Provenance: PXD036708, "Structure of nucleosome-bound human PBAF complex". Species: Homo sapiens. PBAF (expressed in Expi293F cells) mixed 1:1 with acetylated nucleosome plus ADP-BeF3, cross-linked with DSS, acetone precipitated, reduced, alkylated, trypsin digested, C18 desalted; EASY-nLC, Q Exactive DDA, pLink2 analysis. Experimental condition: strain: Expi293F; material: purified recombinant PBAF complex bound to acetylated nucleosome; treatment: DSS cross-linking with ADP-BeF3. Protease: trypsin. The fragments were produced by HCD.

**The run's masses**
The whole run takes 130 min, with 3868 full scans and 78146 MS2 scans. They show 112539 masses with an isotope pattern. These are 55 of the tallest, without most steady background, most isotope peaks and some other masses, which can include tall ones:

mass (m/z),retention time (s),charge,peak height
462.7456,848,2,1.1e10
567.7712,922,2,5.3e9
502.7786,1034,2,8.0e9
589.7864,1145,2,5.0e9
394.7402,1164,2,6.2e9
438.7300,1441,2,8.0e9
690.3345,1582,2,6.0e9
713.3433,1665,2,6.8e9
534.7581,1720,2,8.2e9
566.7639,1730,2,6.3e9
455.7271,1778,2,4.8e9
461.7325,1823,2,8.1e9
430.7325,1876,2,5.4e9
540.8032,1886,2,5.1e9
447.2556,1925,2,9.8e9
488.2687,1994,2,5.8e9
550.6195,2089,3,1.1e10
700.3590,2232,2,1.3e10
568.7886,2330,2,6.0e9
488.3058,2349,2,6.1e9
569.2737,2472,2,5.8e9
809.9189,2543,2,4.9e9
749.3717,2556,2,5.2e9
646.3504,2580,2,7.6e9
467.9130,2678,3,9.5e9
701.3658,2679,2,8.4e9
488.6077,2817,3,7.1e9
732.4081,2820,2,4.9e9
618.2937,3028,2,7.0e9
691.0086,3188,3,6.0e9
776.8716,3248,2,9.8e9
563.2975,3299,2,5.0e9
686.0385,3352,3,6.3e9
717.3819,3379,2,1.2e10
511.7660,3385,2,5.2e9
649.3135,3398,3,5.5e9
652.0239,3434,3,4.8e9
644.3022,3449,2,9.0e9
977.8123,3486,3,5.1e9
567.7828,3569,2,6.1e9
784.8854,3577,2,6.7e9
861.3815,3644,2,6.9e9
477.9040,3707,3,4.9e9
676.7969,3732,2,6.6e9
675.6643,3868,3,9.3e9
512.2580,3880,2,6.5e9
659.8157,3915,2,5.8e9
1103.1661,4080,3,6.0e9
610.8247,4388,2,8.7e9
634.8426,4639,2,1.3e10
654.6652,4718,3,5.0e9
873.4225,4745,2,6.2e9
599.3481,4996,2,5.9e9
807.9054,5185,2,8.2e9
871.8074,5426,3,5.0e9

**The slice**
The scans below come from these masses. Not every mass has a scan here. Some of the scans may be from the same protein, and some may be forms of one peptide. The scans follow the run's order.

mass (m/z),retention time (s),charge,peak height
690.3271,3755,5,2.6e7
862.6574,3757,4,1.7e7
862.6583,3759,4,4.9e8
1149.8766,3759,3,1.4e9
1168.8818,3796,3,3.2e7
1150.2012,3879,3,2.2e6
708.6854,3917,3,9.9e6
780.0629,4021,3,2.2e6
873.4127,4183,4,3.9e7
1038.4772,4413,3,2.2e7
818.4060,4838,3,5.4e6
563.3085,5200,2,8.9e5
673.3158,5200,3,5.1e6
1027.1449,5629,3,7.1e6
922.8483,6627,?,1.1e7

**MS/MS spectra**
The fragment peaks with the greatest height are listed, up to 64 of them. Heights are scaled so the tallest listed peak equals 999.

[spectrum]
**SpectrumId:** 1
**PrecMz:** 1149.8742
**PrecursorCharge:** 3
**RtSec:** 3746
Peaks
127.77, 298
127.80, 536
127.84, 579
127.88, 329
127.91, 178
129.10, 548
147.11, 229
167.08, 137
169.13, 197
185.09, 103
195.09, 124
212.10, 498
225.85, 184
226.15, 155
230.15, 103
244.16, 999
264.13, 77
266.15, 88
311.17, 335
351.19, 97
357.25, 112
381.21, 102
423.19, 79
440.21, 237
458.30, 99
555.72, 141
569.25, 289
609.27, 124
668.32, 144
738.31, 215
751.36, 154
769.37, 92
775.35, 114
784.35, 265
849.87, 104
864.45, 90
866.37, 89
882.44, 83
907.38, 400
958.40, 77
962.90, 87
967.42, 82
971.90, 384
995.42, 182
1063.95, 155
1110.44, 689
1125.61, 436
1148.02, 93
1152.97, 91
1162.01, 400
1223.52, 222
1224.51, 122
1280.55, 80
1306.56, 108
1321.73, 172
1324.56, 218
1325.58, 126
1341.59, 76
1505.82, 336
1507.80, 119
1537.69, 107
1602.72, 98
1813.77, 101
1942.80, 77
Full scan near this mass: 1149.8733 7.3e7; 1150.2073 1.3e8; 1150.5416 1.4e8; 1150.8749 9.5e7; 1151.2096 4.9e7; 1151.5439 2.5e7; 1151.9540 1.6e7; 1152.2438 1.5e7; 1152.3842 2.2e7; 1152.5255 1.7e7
Top hit: GHREEEQEDLTKDMDEPSPVPNVEEVTLPK
Confidence: confident, 99%
Interpreted peaks: y1 +K 147.11; y2 +P 244.16; y3 +L 357.25; y4 +T 458.30; y10 1125.61; y12 +PV 1321.73; y14 +PS 1505.82; b2 +GH 195.09; b3 +R 351.19; b5 +EE 609.27; b6 +E 738.31; b7 +Q 866.37; b8 +E 995.42; b9 +D 1110.44; b9^2+ 555.72; b10 +L 1223.52; b11 +T 1324.56; b13^2+ +KD 784.35; b14^2+ +M 849.87; b15 +D 1813.77; b15^2+ 907.38; b16 +E 1942.80; b16^2+ 971.90; b18^2+ +PS 1063.95; b20^2+ +PV 1162.01; b28^2+ 1602.72; y1-H2O 129.10; y2-H2O 226.15; b11-H2O 1306.56; b13-H2O^2+ 775.35; b16-H2O^2+ 962.90; b27-NH3^2+ 1537.69; a8 967.42; int. PS-H2O 167.08; int. PS 185.09; int. PN 212.10; int. TK 230.15; int. VPN 311.17; int. PSPV 381.21; int. PNVE 440.21; int. PNVEE 569.25; int. PNVEEV 668.32

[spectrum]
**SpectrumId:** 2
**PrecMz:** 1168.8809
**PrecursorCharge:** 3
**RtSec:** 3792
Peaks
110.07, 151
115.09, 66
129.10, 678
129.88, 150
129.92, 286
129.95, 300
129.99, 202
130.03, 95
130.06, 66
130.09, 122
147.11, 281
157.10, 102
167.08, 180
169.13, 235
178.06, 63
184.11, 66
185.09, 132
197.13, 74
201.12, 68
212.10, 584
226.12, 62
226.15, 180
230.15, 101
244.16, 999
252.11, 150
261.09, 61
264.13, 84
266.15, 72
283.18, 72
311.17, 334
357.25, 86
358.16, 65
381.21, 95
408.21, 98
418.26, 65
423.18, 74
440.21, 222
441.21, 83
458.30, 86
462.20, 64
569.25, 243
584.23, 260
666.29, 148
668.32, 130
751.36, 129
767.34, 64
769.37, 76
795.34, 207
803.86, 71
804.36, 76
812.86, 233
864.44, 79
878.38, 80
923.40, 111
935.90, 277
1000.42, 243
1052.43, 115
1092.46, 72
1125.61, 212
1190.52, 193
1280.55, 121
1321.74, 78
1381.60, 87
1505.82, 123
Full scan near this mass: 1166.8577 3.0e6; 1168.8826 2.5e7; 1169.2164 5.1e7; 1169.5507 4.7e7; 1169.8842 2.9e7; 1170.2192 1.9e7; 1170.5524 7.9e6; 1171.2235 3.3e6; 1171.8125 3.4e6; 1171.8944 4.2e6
Compared with scan 1, this peptide measures about 57.02 Da heavier. Shared peaks include that scan's y1, y2, y3, y4, y10, y12 and y14. Shifted by that mass: that scan's b2 to 252.11, b3 to 408.21, b5 to 666.29, b6 to 795.34, b7 to 923.40.
Top hit: (+57.02)-GHREEEQEDLTKDMDEPSPVPNVEEVTLPK
Confidence: likely, 65%
Close rivals: GH(+57.02)REEEQEDLTKDMDEPSPVPNVEEVTLPK [unlikely, 10%]
The peaks do not settle the modification site.
Interpreted peaks for the leading candidate: y1 +K 147.11; y2 +P 244.16; y3 +L 357.25; y4 +T 458.30; y10 1125.61; y12 +PV 1321.74; y14 +PS 1505.82; b2 +(+57.02)-GH 252.11; b3 +R 408.21; b5 +EE 666.29; b6 +E 795.34; b7 +Q 923.40; b7^2+ 462.20; b8 +E 1052.43; b9^2+ +D 584.23; b10 +L 1280.55; b11 +T 1381.60; b13^2+ +KD 812.86; b14^2+ +M 878.38; b15^2+ +D 935.90; b16^2+ +E 1000.42; b18^2+ +PS 1092.46; b20^2+ +PV 1190.52; y1-H2O 129.10; y1-NH3 130.09; y2-H2O 226.15; b13-H2O^2+ 803.86; b13-NH3^2+ 804.36; a6 767.34; int. PS-CO 157.10; int. PS-H2O 167.08; int. PV-CO 169.13; int. PN-CO 184.11; int. PS 185.09; int. PV 197.13; int. VT 201.12; int. PN 212.10; int. TK 230.15; int. VPN 311.17; int. EDL 358.16; int. PSPV 381.21; int. PNVE 440.21; int. PNVEE 569.25; int. PNVEEV 668.32; H immonium 110.07

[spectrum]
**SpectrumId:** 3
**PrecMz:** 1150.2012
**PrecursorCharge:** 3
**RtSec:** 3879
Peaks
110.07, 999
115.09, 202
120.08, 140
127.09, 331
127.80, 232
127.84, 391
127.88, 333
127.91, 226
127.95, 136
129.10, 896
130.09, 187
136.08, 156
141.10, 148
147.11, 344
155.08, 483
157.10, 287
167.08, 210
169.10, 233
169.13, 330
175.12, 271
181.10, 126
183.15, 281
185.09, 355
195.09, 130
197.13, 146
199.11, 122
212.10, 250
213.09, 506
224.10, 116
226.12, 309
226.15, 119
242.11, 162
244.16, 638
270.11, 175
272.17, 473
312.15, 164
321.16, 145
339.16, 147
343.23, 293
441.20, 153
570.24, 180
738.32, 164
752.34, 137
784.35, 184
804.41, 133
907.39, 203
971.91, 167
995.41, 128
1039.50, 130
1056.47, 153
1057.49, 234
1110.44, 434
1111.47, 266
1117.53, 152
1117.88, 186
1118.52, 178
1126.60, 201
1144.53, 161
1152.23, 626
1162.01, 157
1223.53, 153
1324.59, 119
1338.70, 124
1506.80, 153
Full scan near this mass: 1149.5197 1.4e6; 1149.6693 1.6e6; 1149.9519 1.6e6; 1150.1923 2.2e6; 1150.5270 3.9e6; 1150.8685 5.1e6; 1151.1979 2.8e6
Compared with scan 1, the neutral mass is about 0.98 Da heavier. Recurring here: scan 1's b9, b10, b13^2+, b15^2+, b16^2+, b20^2+, y1 and y2. Shifted by that mass: scan 1's y10 to 1126.60, y14 to 1506.80.
Top hit: GHREEEQEDLTKDMDEPSPVPN(+0.98)VEEVTLPK
Confidence: likely, 80%
Interpreted peaks: y1 +K 147.11; y2 +P 244.16; y10 1126.60; y14 1506.80; b2 +GH 195.09; b6 738.32; b8 +QE 995.41; b9 +D 1110.44; b10 +L 1223.53; b11 +T 1324.59; b13^2+ +KD 784.35; b15^2+ +MD 907.39; b16^2+ +E 971.91; b20^2+ 1162.01; y1-H2O 129.10; y1-NH3 130.09; y2-H2O 226.15; prec-NH3^3+ 1144.53; int. VPN(+0.98) 312.15; int. LTK 343.23; int. PN(+0.98)VE 441.20; int. PN(+0.98)VEE 570.24; H immonium 110.07

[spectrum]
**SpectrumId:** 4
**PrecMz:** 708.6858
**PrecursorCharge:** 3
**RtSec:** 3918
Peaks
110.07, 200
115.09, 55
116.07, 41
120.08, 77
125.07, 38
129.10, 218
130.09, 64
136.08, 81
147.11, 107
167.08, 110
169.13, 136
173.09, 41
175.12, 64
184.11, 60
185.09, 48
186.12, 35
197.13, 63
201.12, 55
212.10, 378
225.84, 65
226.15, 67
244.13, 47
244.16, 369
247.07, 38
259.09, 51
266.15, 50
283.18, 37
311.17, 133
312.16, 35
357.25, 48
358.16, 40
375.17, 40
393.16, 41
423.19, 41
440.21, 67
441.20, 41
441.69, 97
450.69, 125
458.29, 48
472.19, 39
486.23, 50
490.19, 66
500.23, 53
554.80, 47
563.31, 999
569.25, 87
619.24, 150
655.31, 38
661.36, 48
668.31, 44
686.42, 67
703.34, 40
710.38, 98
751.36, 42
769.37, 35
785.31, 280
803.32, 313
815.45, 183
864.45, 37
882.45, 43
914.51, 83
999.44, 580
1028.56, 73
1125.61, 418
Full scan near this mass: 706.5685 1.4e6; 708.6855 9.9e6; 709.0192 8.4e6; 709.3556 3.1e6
Against scan 1, the neutral mass is about 1323.57 Da lighter. Recurring here: that scan's y1, y2, y3, y4 and y10. Shifted by that mass, divided by the ion's charge: that scan's b15 to 490.19 (b4 here), b16 to 619.24 (b5 here), b20^2+ to 500.23 (b9^2+ here).
Top hit: KDMDEPSPVPNVEEVTLPK
Confidence: confident, 99%
Interpreted peaks: y1 +K 147.11; y2 +P 244.16; y3 +L 357.25; y4 +T 458.29; y6 +EV 686.42; y7 +E 815.45; y8 +V 914.51; y9 +N 1028.56; y10 +P 1125.61; y10^2+ 563.31; y12^2+ +PV 661.36; b2 +KD 244.13; b3 +M 375.17; b4 +D 490.19; b5 +E 619.24; b7 +PS 803.32; b8^2+ +P 450.69; b9 +V 999.44; b9^2+ 500.23; b12^2+ +PNV 655.31; y1-H2O 129.10; y1-NH3 130.09; y2-H2O 226.15; y10-NH3^2+ 554.80; b4-H2O 472.19; b7-H2O 785.31; b7-H2O^2+ 393.16; b8-H2O^2+ 441.69; int. PS-H2O 167.08; int. PV-CO 169.13; int. PN-CO 184.11; int. PS 185.09; int. PV 197.13; int. VT 201.12; int. PN 212.10; int. DM 247.07; int. EE 259.09; int. VPN 311.17; int. VEE 358.16; int. PNVE 440.21; int. PNVEE 569.25

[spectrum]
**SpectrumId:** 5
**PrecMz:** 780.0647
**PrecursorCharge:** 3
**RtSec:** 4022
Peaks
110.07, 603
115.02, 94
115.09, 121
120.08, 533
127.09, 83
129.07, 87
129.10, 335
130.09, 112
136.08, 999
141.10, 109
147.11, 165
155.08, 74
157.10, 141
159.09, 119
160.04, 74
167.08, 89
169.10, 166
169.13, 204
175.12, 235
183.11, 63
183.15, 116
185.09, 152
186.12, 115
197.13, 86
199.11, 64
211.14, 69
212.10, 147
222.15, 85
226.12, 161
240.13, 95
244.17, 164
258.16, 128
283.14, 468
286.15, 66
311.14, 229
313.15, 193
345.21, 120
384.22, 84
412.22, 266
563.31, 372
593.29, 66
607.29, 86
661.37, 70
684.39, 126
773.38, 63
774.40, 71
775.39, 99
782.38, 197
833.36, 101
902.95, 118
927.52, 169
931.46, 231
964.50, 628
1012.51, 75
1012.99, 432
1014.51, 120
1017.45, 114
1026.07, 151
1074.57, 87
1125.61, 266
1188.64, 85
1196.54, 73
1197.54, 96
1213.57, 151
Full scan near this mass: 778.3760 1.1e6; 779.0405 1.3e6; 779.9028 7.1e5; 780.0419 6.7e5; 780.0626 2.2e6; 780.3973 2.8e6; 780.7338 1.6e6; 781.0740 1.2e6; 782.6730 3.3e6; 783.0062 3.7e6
Against scan 4, this peptide measures about 214.14 Da heavier. Recurring here: that scan's y1, y2, y10, y10^2+ and y12^2+. Shifted by that mass, divided by the ion's charge: that scan's b5 to 833.36 (b7 here), b7 to 1017.45 (b9 here), b9 to 1213.57 (b11 here), b9^2+ to 607.29 (b11^2+ here).
Top hit: LTKDMDEPSPVPNVEEVTLPK
Confidence: likely, 80%
Interpreted peaks: y1 +K 147.11; y2 +P 244.17; y10 1125.61; y10^2+ 563.31; y12^2+ +PV 661.37; b7 833.36; b9 +PS 1017.45; b11 +PV 1213.57; b11^2+ 607.29; y1-H2O 129.10; y1-NH3 130.09; b2-H2O 197.13; b11-NH3 1196.54; b11-NH3 isotope 1197.54

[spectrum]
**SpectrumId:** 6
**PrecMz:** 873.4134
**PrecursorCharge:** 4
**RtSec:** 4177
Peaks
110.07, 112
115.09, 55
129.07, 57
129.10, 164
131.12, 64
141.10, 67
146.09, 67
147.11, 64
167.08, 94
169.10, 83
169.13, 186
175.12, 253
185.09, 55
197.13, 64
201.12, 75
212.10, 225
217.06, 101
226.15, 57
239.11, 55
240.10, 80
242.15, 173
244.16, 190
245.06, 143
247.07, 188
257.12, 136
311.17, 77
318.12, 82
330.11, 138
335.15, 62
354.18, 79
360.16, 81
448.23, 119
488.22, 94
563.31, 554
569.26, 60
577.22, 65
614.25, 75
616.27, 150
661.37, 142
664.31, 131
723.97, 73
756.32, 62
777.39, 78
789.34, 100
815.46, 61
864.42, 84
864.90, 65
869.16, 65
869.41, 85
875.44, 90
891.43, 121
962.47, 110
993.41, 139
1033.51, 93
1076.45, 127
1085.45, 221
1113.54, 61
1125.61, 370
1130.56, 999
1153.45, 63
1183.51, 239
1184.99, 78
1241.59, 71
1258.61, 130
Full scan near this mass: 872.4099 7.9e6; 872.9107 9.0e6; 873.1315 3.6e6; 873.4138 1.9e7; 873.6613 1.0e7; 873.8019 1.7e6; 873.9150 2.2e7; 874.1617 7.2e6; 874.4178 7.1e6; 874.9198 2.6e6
Top hit: not identified

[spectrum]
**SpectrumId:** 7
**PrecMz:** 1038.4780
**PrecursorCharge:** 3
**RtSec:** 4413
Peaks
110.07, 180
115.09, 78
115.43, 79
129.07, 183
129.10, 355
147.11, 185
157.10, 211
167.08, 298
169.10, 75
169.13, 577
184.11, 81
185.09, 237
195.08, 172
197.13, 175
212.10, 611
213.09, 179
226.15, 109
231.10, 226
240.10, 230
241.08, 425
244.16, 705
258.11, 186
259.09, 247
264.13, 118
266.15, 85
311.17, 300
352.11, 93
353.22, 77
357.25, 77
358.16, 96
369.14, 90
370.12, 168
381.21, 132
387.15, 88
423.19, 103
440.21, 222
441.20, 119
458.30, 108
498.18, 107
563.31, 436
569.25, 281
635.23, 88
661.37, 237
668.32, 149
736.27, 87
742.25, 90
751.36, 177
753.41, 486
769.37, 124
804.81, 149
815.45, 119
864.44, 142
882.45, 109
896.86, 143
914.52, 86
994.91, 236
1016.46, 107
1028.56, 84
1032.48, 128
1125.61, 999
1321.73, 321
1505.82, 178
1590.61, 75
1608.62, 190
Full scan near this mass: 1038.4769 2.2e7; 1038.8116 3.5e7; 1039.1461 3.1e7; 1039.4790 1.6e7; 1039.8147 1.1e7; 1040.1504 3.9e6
Compared with scan 1, this peptide measures about 334.19 Da lighter. Recurring here: scan 1's y1, y2, y3, y4, y10, y12 and y14. Shifted by that mass, divided by the ion's charge: that scan's b16 to 1608.62 (b13 here), b16^2+ to 804.81 (b13^2+ here), b18^2+ to 896.86 (b15^2+ here), b20^2+ to 994.91 (b17^2+ here).
Top hit: EEEQEDLTKDM(+15.99)DEPSPVPNVEEVTLPK
Confidence: probable, 90%
Interpreted peaks: y1 +K 147.11; y2 +P 244.16; y3 +L 357.25; y4 +T 458.30; y7 +EEV 815.45; y8 +V 914.52; y9 +N 1028.56; y10 +P 1125.61; y10^2+ 563.31; y12 +PV 1321.73; y12^2+ 661.37; y14 +PS 1505.82; y14^2+ 753.41; b2 +EE 259.09; b13 1608.62; b13^2+ 804.81; b15^2+ +PS 896.86; b17^2+ +PV 994.91; y1-H2O 129.10; y2-H2O 226.15; b2-H2O 241.08; b3-H2O 370.12; b4-H2O 498.18; b6-H2O 742.25; b13-H2O 1590.61; a2 231.10; prec-H2O^3+ 1032.48; int. PS-CO 157.10; int. PS-H2O 167.08; int. PV-CO 169.13; int. PN-CO 184.11; int. PS 185.09; int. PV 197.13; int. PN 212.10; int. EQ-H2O 240.10; int. EQ 258.11; int. VPN 311.17; int. EDL 358.16; int. EEQ-H2O 369.14; int. PSPV 381.21; int. EEQ 387.15; int. PNVE 440.21; int. PNVEE 569.25; int. PNVEEV 668.32

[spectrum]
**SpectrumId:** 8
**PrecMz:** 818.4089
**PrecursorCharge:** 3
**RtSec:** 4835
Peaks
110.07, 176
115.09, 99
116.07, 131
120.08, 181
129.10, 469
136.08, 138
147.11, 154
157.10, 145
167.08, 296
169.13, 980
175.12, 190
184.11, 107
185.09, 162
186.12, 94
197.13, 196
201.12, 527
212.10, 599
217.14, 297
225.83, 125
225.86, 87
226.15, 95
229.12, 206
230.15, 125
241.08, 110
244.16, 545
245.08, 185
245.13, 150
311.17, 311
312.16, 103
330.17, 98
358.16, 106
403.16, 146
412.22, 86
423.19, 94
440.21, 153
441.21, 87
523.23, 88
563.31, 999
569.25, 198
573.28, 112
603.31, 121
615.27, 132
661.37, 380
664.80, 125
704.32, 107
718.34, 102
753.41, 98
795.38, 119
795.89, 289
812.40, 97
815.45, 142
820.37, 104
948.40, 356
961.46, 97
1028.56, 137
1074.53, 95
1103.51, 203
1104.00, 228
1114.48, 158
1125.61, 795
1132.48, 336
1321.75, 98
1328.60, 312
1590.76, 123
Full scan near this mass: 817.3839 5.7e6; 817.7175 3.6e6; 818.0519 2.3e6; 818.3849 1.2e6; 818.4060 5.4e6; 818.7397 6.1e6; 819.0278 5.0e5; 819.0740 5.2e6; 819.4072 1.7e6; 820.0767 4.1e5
Compared with scan 4, the neutral mass is about 329.17 Da heavier. The peaks in common include scan 4's y1, y2, y7, y9, y10, y10^2+ and y12^2+. Moved by the same mass, divided by the ion's charge: that scan's b3 to 704.32 (b6 here), b5 to 948.40 (b8 here), b7 to 1132.48 (b10 here), b8^2+ to 615.27 (b11^2+ here), b9 to 1328.60 (b12 here).
Top hit: DLTKDMDEPSPVPNVEEVTLPK
Confidence: probable, 90%
Interpreted peaks: y1 +K 147.11; y2 +P 244.16; y7 815.45; y9 +NV 1028.56; y10 +P 1125.61; y10^2+ 563.31; y12^2+ +PV 661.37; y14^2+ +PS 753.41; b2 +DL 229.12; b3 +T 330.17; b5 +KD 573.28; b6 +M 704.32; b8 +DE 948.40; b9^2+ +P 523.23; b10 +S 1132.48; b11^2+ +P 615.27; b12 +V 1328.60; b12^2+ 664.80; y1-H2O 129.10; y2-H2O 226.15; b3-H2O 312.16; b10-H2O 1114.48; a2 201.12; prec-H2O^3+ 812.40; int. PS-CO 157.10; int. PS-H2O 167.08; int. PV-CO 169.13; int. PN-CO 184.11; int. PS 185.09; int. PV 197.13; int. PN 212.10; int. TK 230.15; int. DE 245.08; int. VPN 311.17; int. VEE 358.16; int. PNVE 440.21

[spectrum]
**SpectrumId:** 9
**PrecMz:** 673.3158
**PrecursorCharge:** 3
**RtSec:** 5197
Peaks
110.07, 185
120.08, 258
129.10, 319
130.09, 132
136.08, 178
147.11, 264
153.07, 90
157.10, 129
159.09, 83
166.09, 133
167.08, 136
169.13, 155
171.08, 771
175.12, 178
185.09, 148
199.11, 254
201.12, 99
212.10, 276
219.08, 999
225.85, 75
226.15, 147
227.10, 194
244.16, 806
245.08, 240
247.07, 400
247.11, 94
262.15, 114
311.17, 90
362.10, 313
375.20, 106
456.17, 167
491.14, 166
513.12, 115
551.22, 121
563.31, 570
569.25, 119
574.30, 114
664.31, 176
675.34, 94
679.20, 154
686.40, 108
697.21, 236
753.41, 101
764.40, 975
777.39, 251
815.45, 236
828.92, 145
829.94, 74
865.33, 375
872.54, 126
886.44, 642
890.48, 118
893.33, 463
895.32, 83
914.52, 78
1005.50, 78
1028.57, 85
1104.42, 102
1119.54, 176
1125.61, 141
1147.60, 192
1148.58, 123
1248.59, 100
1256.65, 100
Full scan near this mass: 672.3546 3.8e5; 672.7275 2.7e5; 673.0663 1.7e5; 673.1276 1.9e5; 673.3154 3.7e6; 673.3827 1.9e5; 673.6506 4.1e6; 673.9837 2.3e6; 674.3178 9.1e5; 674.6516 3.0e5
Relative to scan 4, this peptide measures about 106.11 Da lighter. Shared peaks include that scan's y1, y2, y6, y7, y8, y9, y10 and y10^2+. Moved by the same mass: that scan's b5 to 513.12 (b4 here), b7 to 697.21 (b6 here), b9 to 893.33 (b8 here).
Top hit: DMDEPSPVPNVEEVTLPK with a sodium ion in place of a proton (+21.982 Da); the site is not settled
Confidence: probable, 90%
Interpreted peaks: y1 +K 147.11; y2 +P 244.16; y6 686.40; y7 +E 815.45; y8 +V 914.52; y9 +N 1028.57; y10 +P 1125.61; y10^2+ 563.31; y14^2+ 753.41; y15^2+ +E(+21.98) 828.92; y16^2+ +D 886.44; b2 +DM 247.07; b3 +D 362.10; b4 +E(+21.98) 513.12; b6 +PS 697.21; b8 +PV 893.33; b10 +PN 1104.42; y1-H2O 129.10; y1-NH3 130.09; y2-H2O 226.15; b6-H2O 679.20; a2 219.08; a8 865.33; int. PS-CO 157.10; int. PS-H2O 167.08; int. PS 185.09; int. VT 201.12; int. PN 212.10; int. VPN 311.17; int. PNVEE 569.25

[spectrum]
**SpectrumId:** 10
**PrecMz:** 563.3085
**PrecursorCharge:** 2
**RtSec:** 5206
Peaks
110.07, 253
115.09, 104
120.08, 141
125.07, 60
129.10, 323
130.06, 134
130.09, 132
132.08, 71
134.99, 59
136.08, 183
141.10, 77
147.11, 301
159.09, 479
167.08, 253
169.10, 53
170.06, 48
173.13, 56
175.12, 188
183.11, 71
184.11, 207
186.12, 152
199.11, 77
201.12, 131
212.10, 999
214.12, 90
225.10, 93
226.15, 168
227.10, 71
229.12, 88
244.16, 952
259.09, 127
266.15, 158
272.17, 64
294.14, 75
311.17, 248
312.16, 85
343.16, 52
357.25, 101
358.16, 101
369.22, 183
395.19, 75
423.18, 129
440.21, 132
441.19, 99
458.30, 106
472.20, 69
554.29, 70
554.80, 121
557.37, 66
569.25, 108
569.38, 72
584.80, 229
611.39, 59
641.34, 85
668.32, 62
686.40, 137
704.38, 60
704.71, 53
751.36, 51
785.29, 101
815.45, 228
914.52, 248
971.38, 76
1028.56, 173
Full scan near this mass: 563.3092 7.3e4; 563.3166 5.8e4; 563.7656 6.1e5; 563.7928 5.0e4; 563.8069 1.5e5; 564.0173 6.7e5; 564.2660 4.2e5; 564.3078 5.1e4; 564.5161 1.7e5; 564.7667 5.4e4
Compared with scan 4, the neutral mass is about 998.43 Da lighter. The peaks in common include that scan's y1, y2, y3, y4, y6, y7, y8 and y9.
Top hit: PNVEEVTLPK
Confidence: confident, 99%
Interpreted peaks: y1 +K 147.11; y2 +P 244.16; y3 +L 357.25; y4 +T 458.30; y5 +V 557.37; y6 +E 686.40; y7 +E 815.45; y8 +V 914.52; y9 +N 1028.56; b2 +PN 212.10; b3 +V 311.17; b4 +E 440.21; b5 +E 569.25; b6 +V 668.32; y1-H2O 129.10; y1-NH3 130.09; y2-H2O 226.15; b3-NH3 294.14; b4-NH3 423.18; b7-H2O 751.36; a2 184.11; prec-NH3^2+ 554.80; int. VT-CO 173.13; int. VT-H2O 183.11; int. NV-CO 186.12; int. VT 201.12; int. NV 214.12; int. VE 229.12; int. EE 259.09; int. NVE 343.16; int. VEE 358.16; int. NVEE 472.20

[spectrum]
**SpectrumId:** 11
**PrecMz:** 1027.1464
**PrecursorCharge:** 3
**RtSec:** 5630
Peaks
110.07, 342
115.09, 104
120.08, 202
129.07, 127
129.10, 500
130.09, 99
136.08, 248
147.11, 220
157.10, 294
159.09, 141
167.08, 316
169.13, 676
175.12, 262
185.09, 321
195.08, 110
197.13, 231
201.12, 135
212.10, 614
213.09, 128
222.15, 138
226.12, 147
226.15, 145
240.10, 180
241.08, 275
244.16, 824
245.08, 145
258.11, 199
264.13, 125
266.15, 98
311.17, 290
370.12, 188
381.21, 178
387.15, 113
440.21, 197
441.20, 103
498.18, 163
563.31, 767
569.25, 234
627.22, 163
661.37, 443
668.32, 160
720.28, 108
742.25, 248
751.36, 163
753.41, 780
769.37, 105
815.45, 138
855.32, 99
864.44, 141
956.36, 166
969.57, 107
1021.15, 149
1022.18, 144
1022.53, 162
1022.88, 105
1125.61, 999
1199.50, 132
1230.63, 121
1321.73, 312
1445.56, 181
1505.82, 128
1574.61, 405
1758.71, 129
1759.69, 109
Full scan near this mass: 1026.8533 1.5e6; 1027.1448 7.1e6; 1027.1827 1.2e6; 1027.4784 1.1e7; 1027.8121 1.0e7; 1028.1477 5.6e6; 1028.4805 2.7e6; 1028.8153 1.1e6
Top hit: EEEQED(-18.01)LTKDMDEPSPVPNVEEVTLPK
Confidence: unlikely, 20%
Close rivals: EEEQEDLTKD(-18.01)MDEPSPVPNVEEVTLPK [unlikely, 20%]; EEEQEDLT(-18.01)KDMDEPSPVPNVEEVTLPK [unlikely, 15%]; EEEQEDLTKDMD(-18.01)EPSPVPNVEEVTLPK [unlikely, 10%]
The peaks do not settle the modification site.
Interpreted peaks for the leading candidate: y1 +K 147.11; y2 +P 244.16; y7 815.45; y10 +PNV 1125.61; y10^2+ 563.31; y12 +PV 1321.73; y12^2+ 661.37; y14 +PS 1505.82; y14^2+ 753.41; b6 742.25; b10 1199.50; b12 +MD 1445.56; b13 +E 1574.61; y1-H2O 129.10; y1-NH3 130.09; y2-H2O 226.15; b2-H2O 241.08; b3-H2O 370.12; b4-H2O 498.18; b5-H2O 627.22; int. PS-CO 157.10; int. PS-H2O 167.08; int. PV-CO 169.13; int. PS 185.09; int. PV 197.13; int. VT 201.12; int. PN 212.10; int. EQ-H2O 240.10; int. DE 245.08; int. EQ 258.11; int. VPN 311.17; int. PSPV 381.21; int. EEQ 387.15; int. PNVE 440.21; int. PNVEE 569.25; int. PNVEEV 668.32

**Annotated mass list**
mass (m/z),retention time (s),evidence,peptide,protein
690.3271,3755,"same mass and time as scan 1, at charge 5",GHREEEQEDLTKDMDEPSPVPNVEEVTLPK,SMARCC2
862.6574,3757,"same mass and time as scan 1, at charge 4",GHREEEQEDLTKDMDEPSPVPNVEEVTLPK,SMARCC2
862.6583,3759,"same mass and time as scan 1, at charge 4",GHREEEQEDLTKDMDEPSPVPNVEEVTLPK,SMARCC2
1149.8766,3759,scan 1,GHREEEQEDLTKDMDEPSPVPNVEEVTLPK,SMARCC2
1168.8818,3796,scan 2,(+57.02)-GHREEEQEDLTKDMDEPSPVPNVEEVTLPK (uncertain),"SMARCC2, if the peptide is right"
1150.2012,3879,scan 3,GHREEEQEDLTKDMDEPSPVPN(+0.98)VEEVTLPK (uncertain),"SMARCC2, if the peptide is right"
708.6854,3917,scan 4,KDMDEPSPVPNVEEVTLPK,SMARCC2
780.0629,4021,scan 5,LTKDMDEPSPVPNVEEVTLPK (uncertain),"SMARCC2, if the peptide is right"
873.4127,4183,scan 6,unassigned,-
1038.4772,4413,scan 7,EEEQEDLTKDM(+15.99)DEPSPVPNVEEVTLPK,SMARCC2
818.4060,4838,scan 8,DLTKDMDEPSPVPNVEEVTLPK,SMARCC2
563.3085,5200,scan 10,PNVEEVTLPK,SMARCC2
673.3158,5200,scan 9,"DMDEPSPVPNVEEVTLPK and a sodium ion in place of a proton (+21.982 Da), position not fixed by the fragments",SMARCC2
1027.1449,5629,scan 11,EEEQED(-18.01)LTKDMDEPSPVPNVEEVTLPK (only a guess),"SMARCC2, if the peptide is right"
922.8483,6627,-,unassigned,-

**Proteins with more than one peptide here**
- Scans 1, 4, 7, 8, 9 and 10: 6 peptides of SWI/SNF complex subunit SMARCC2 (SMARCC2, Q8TAQ2). These scans cover residues 330-359 of its 1214 residues. Scans 2, 3, 5 and 11 may belong here too.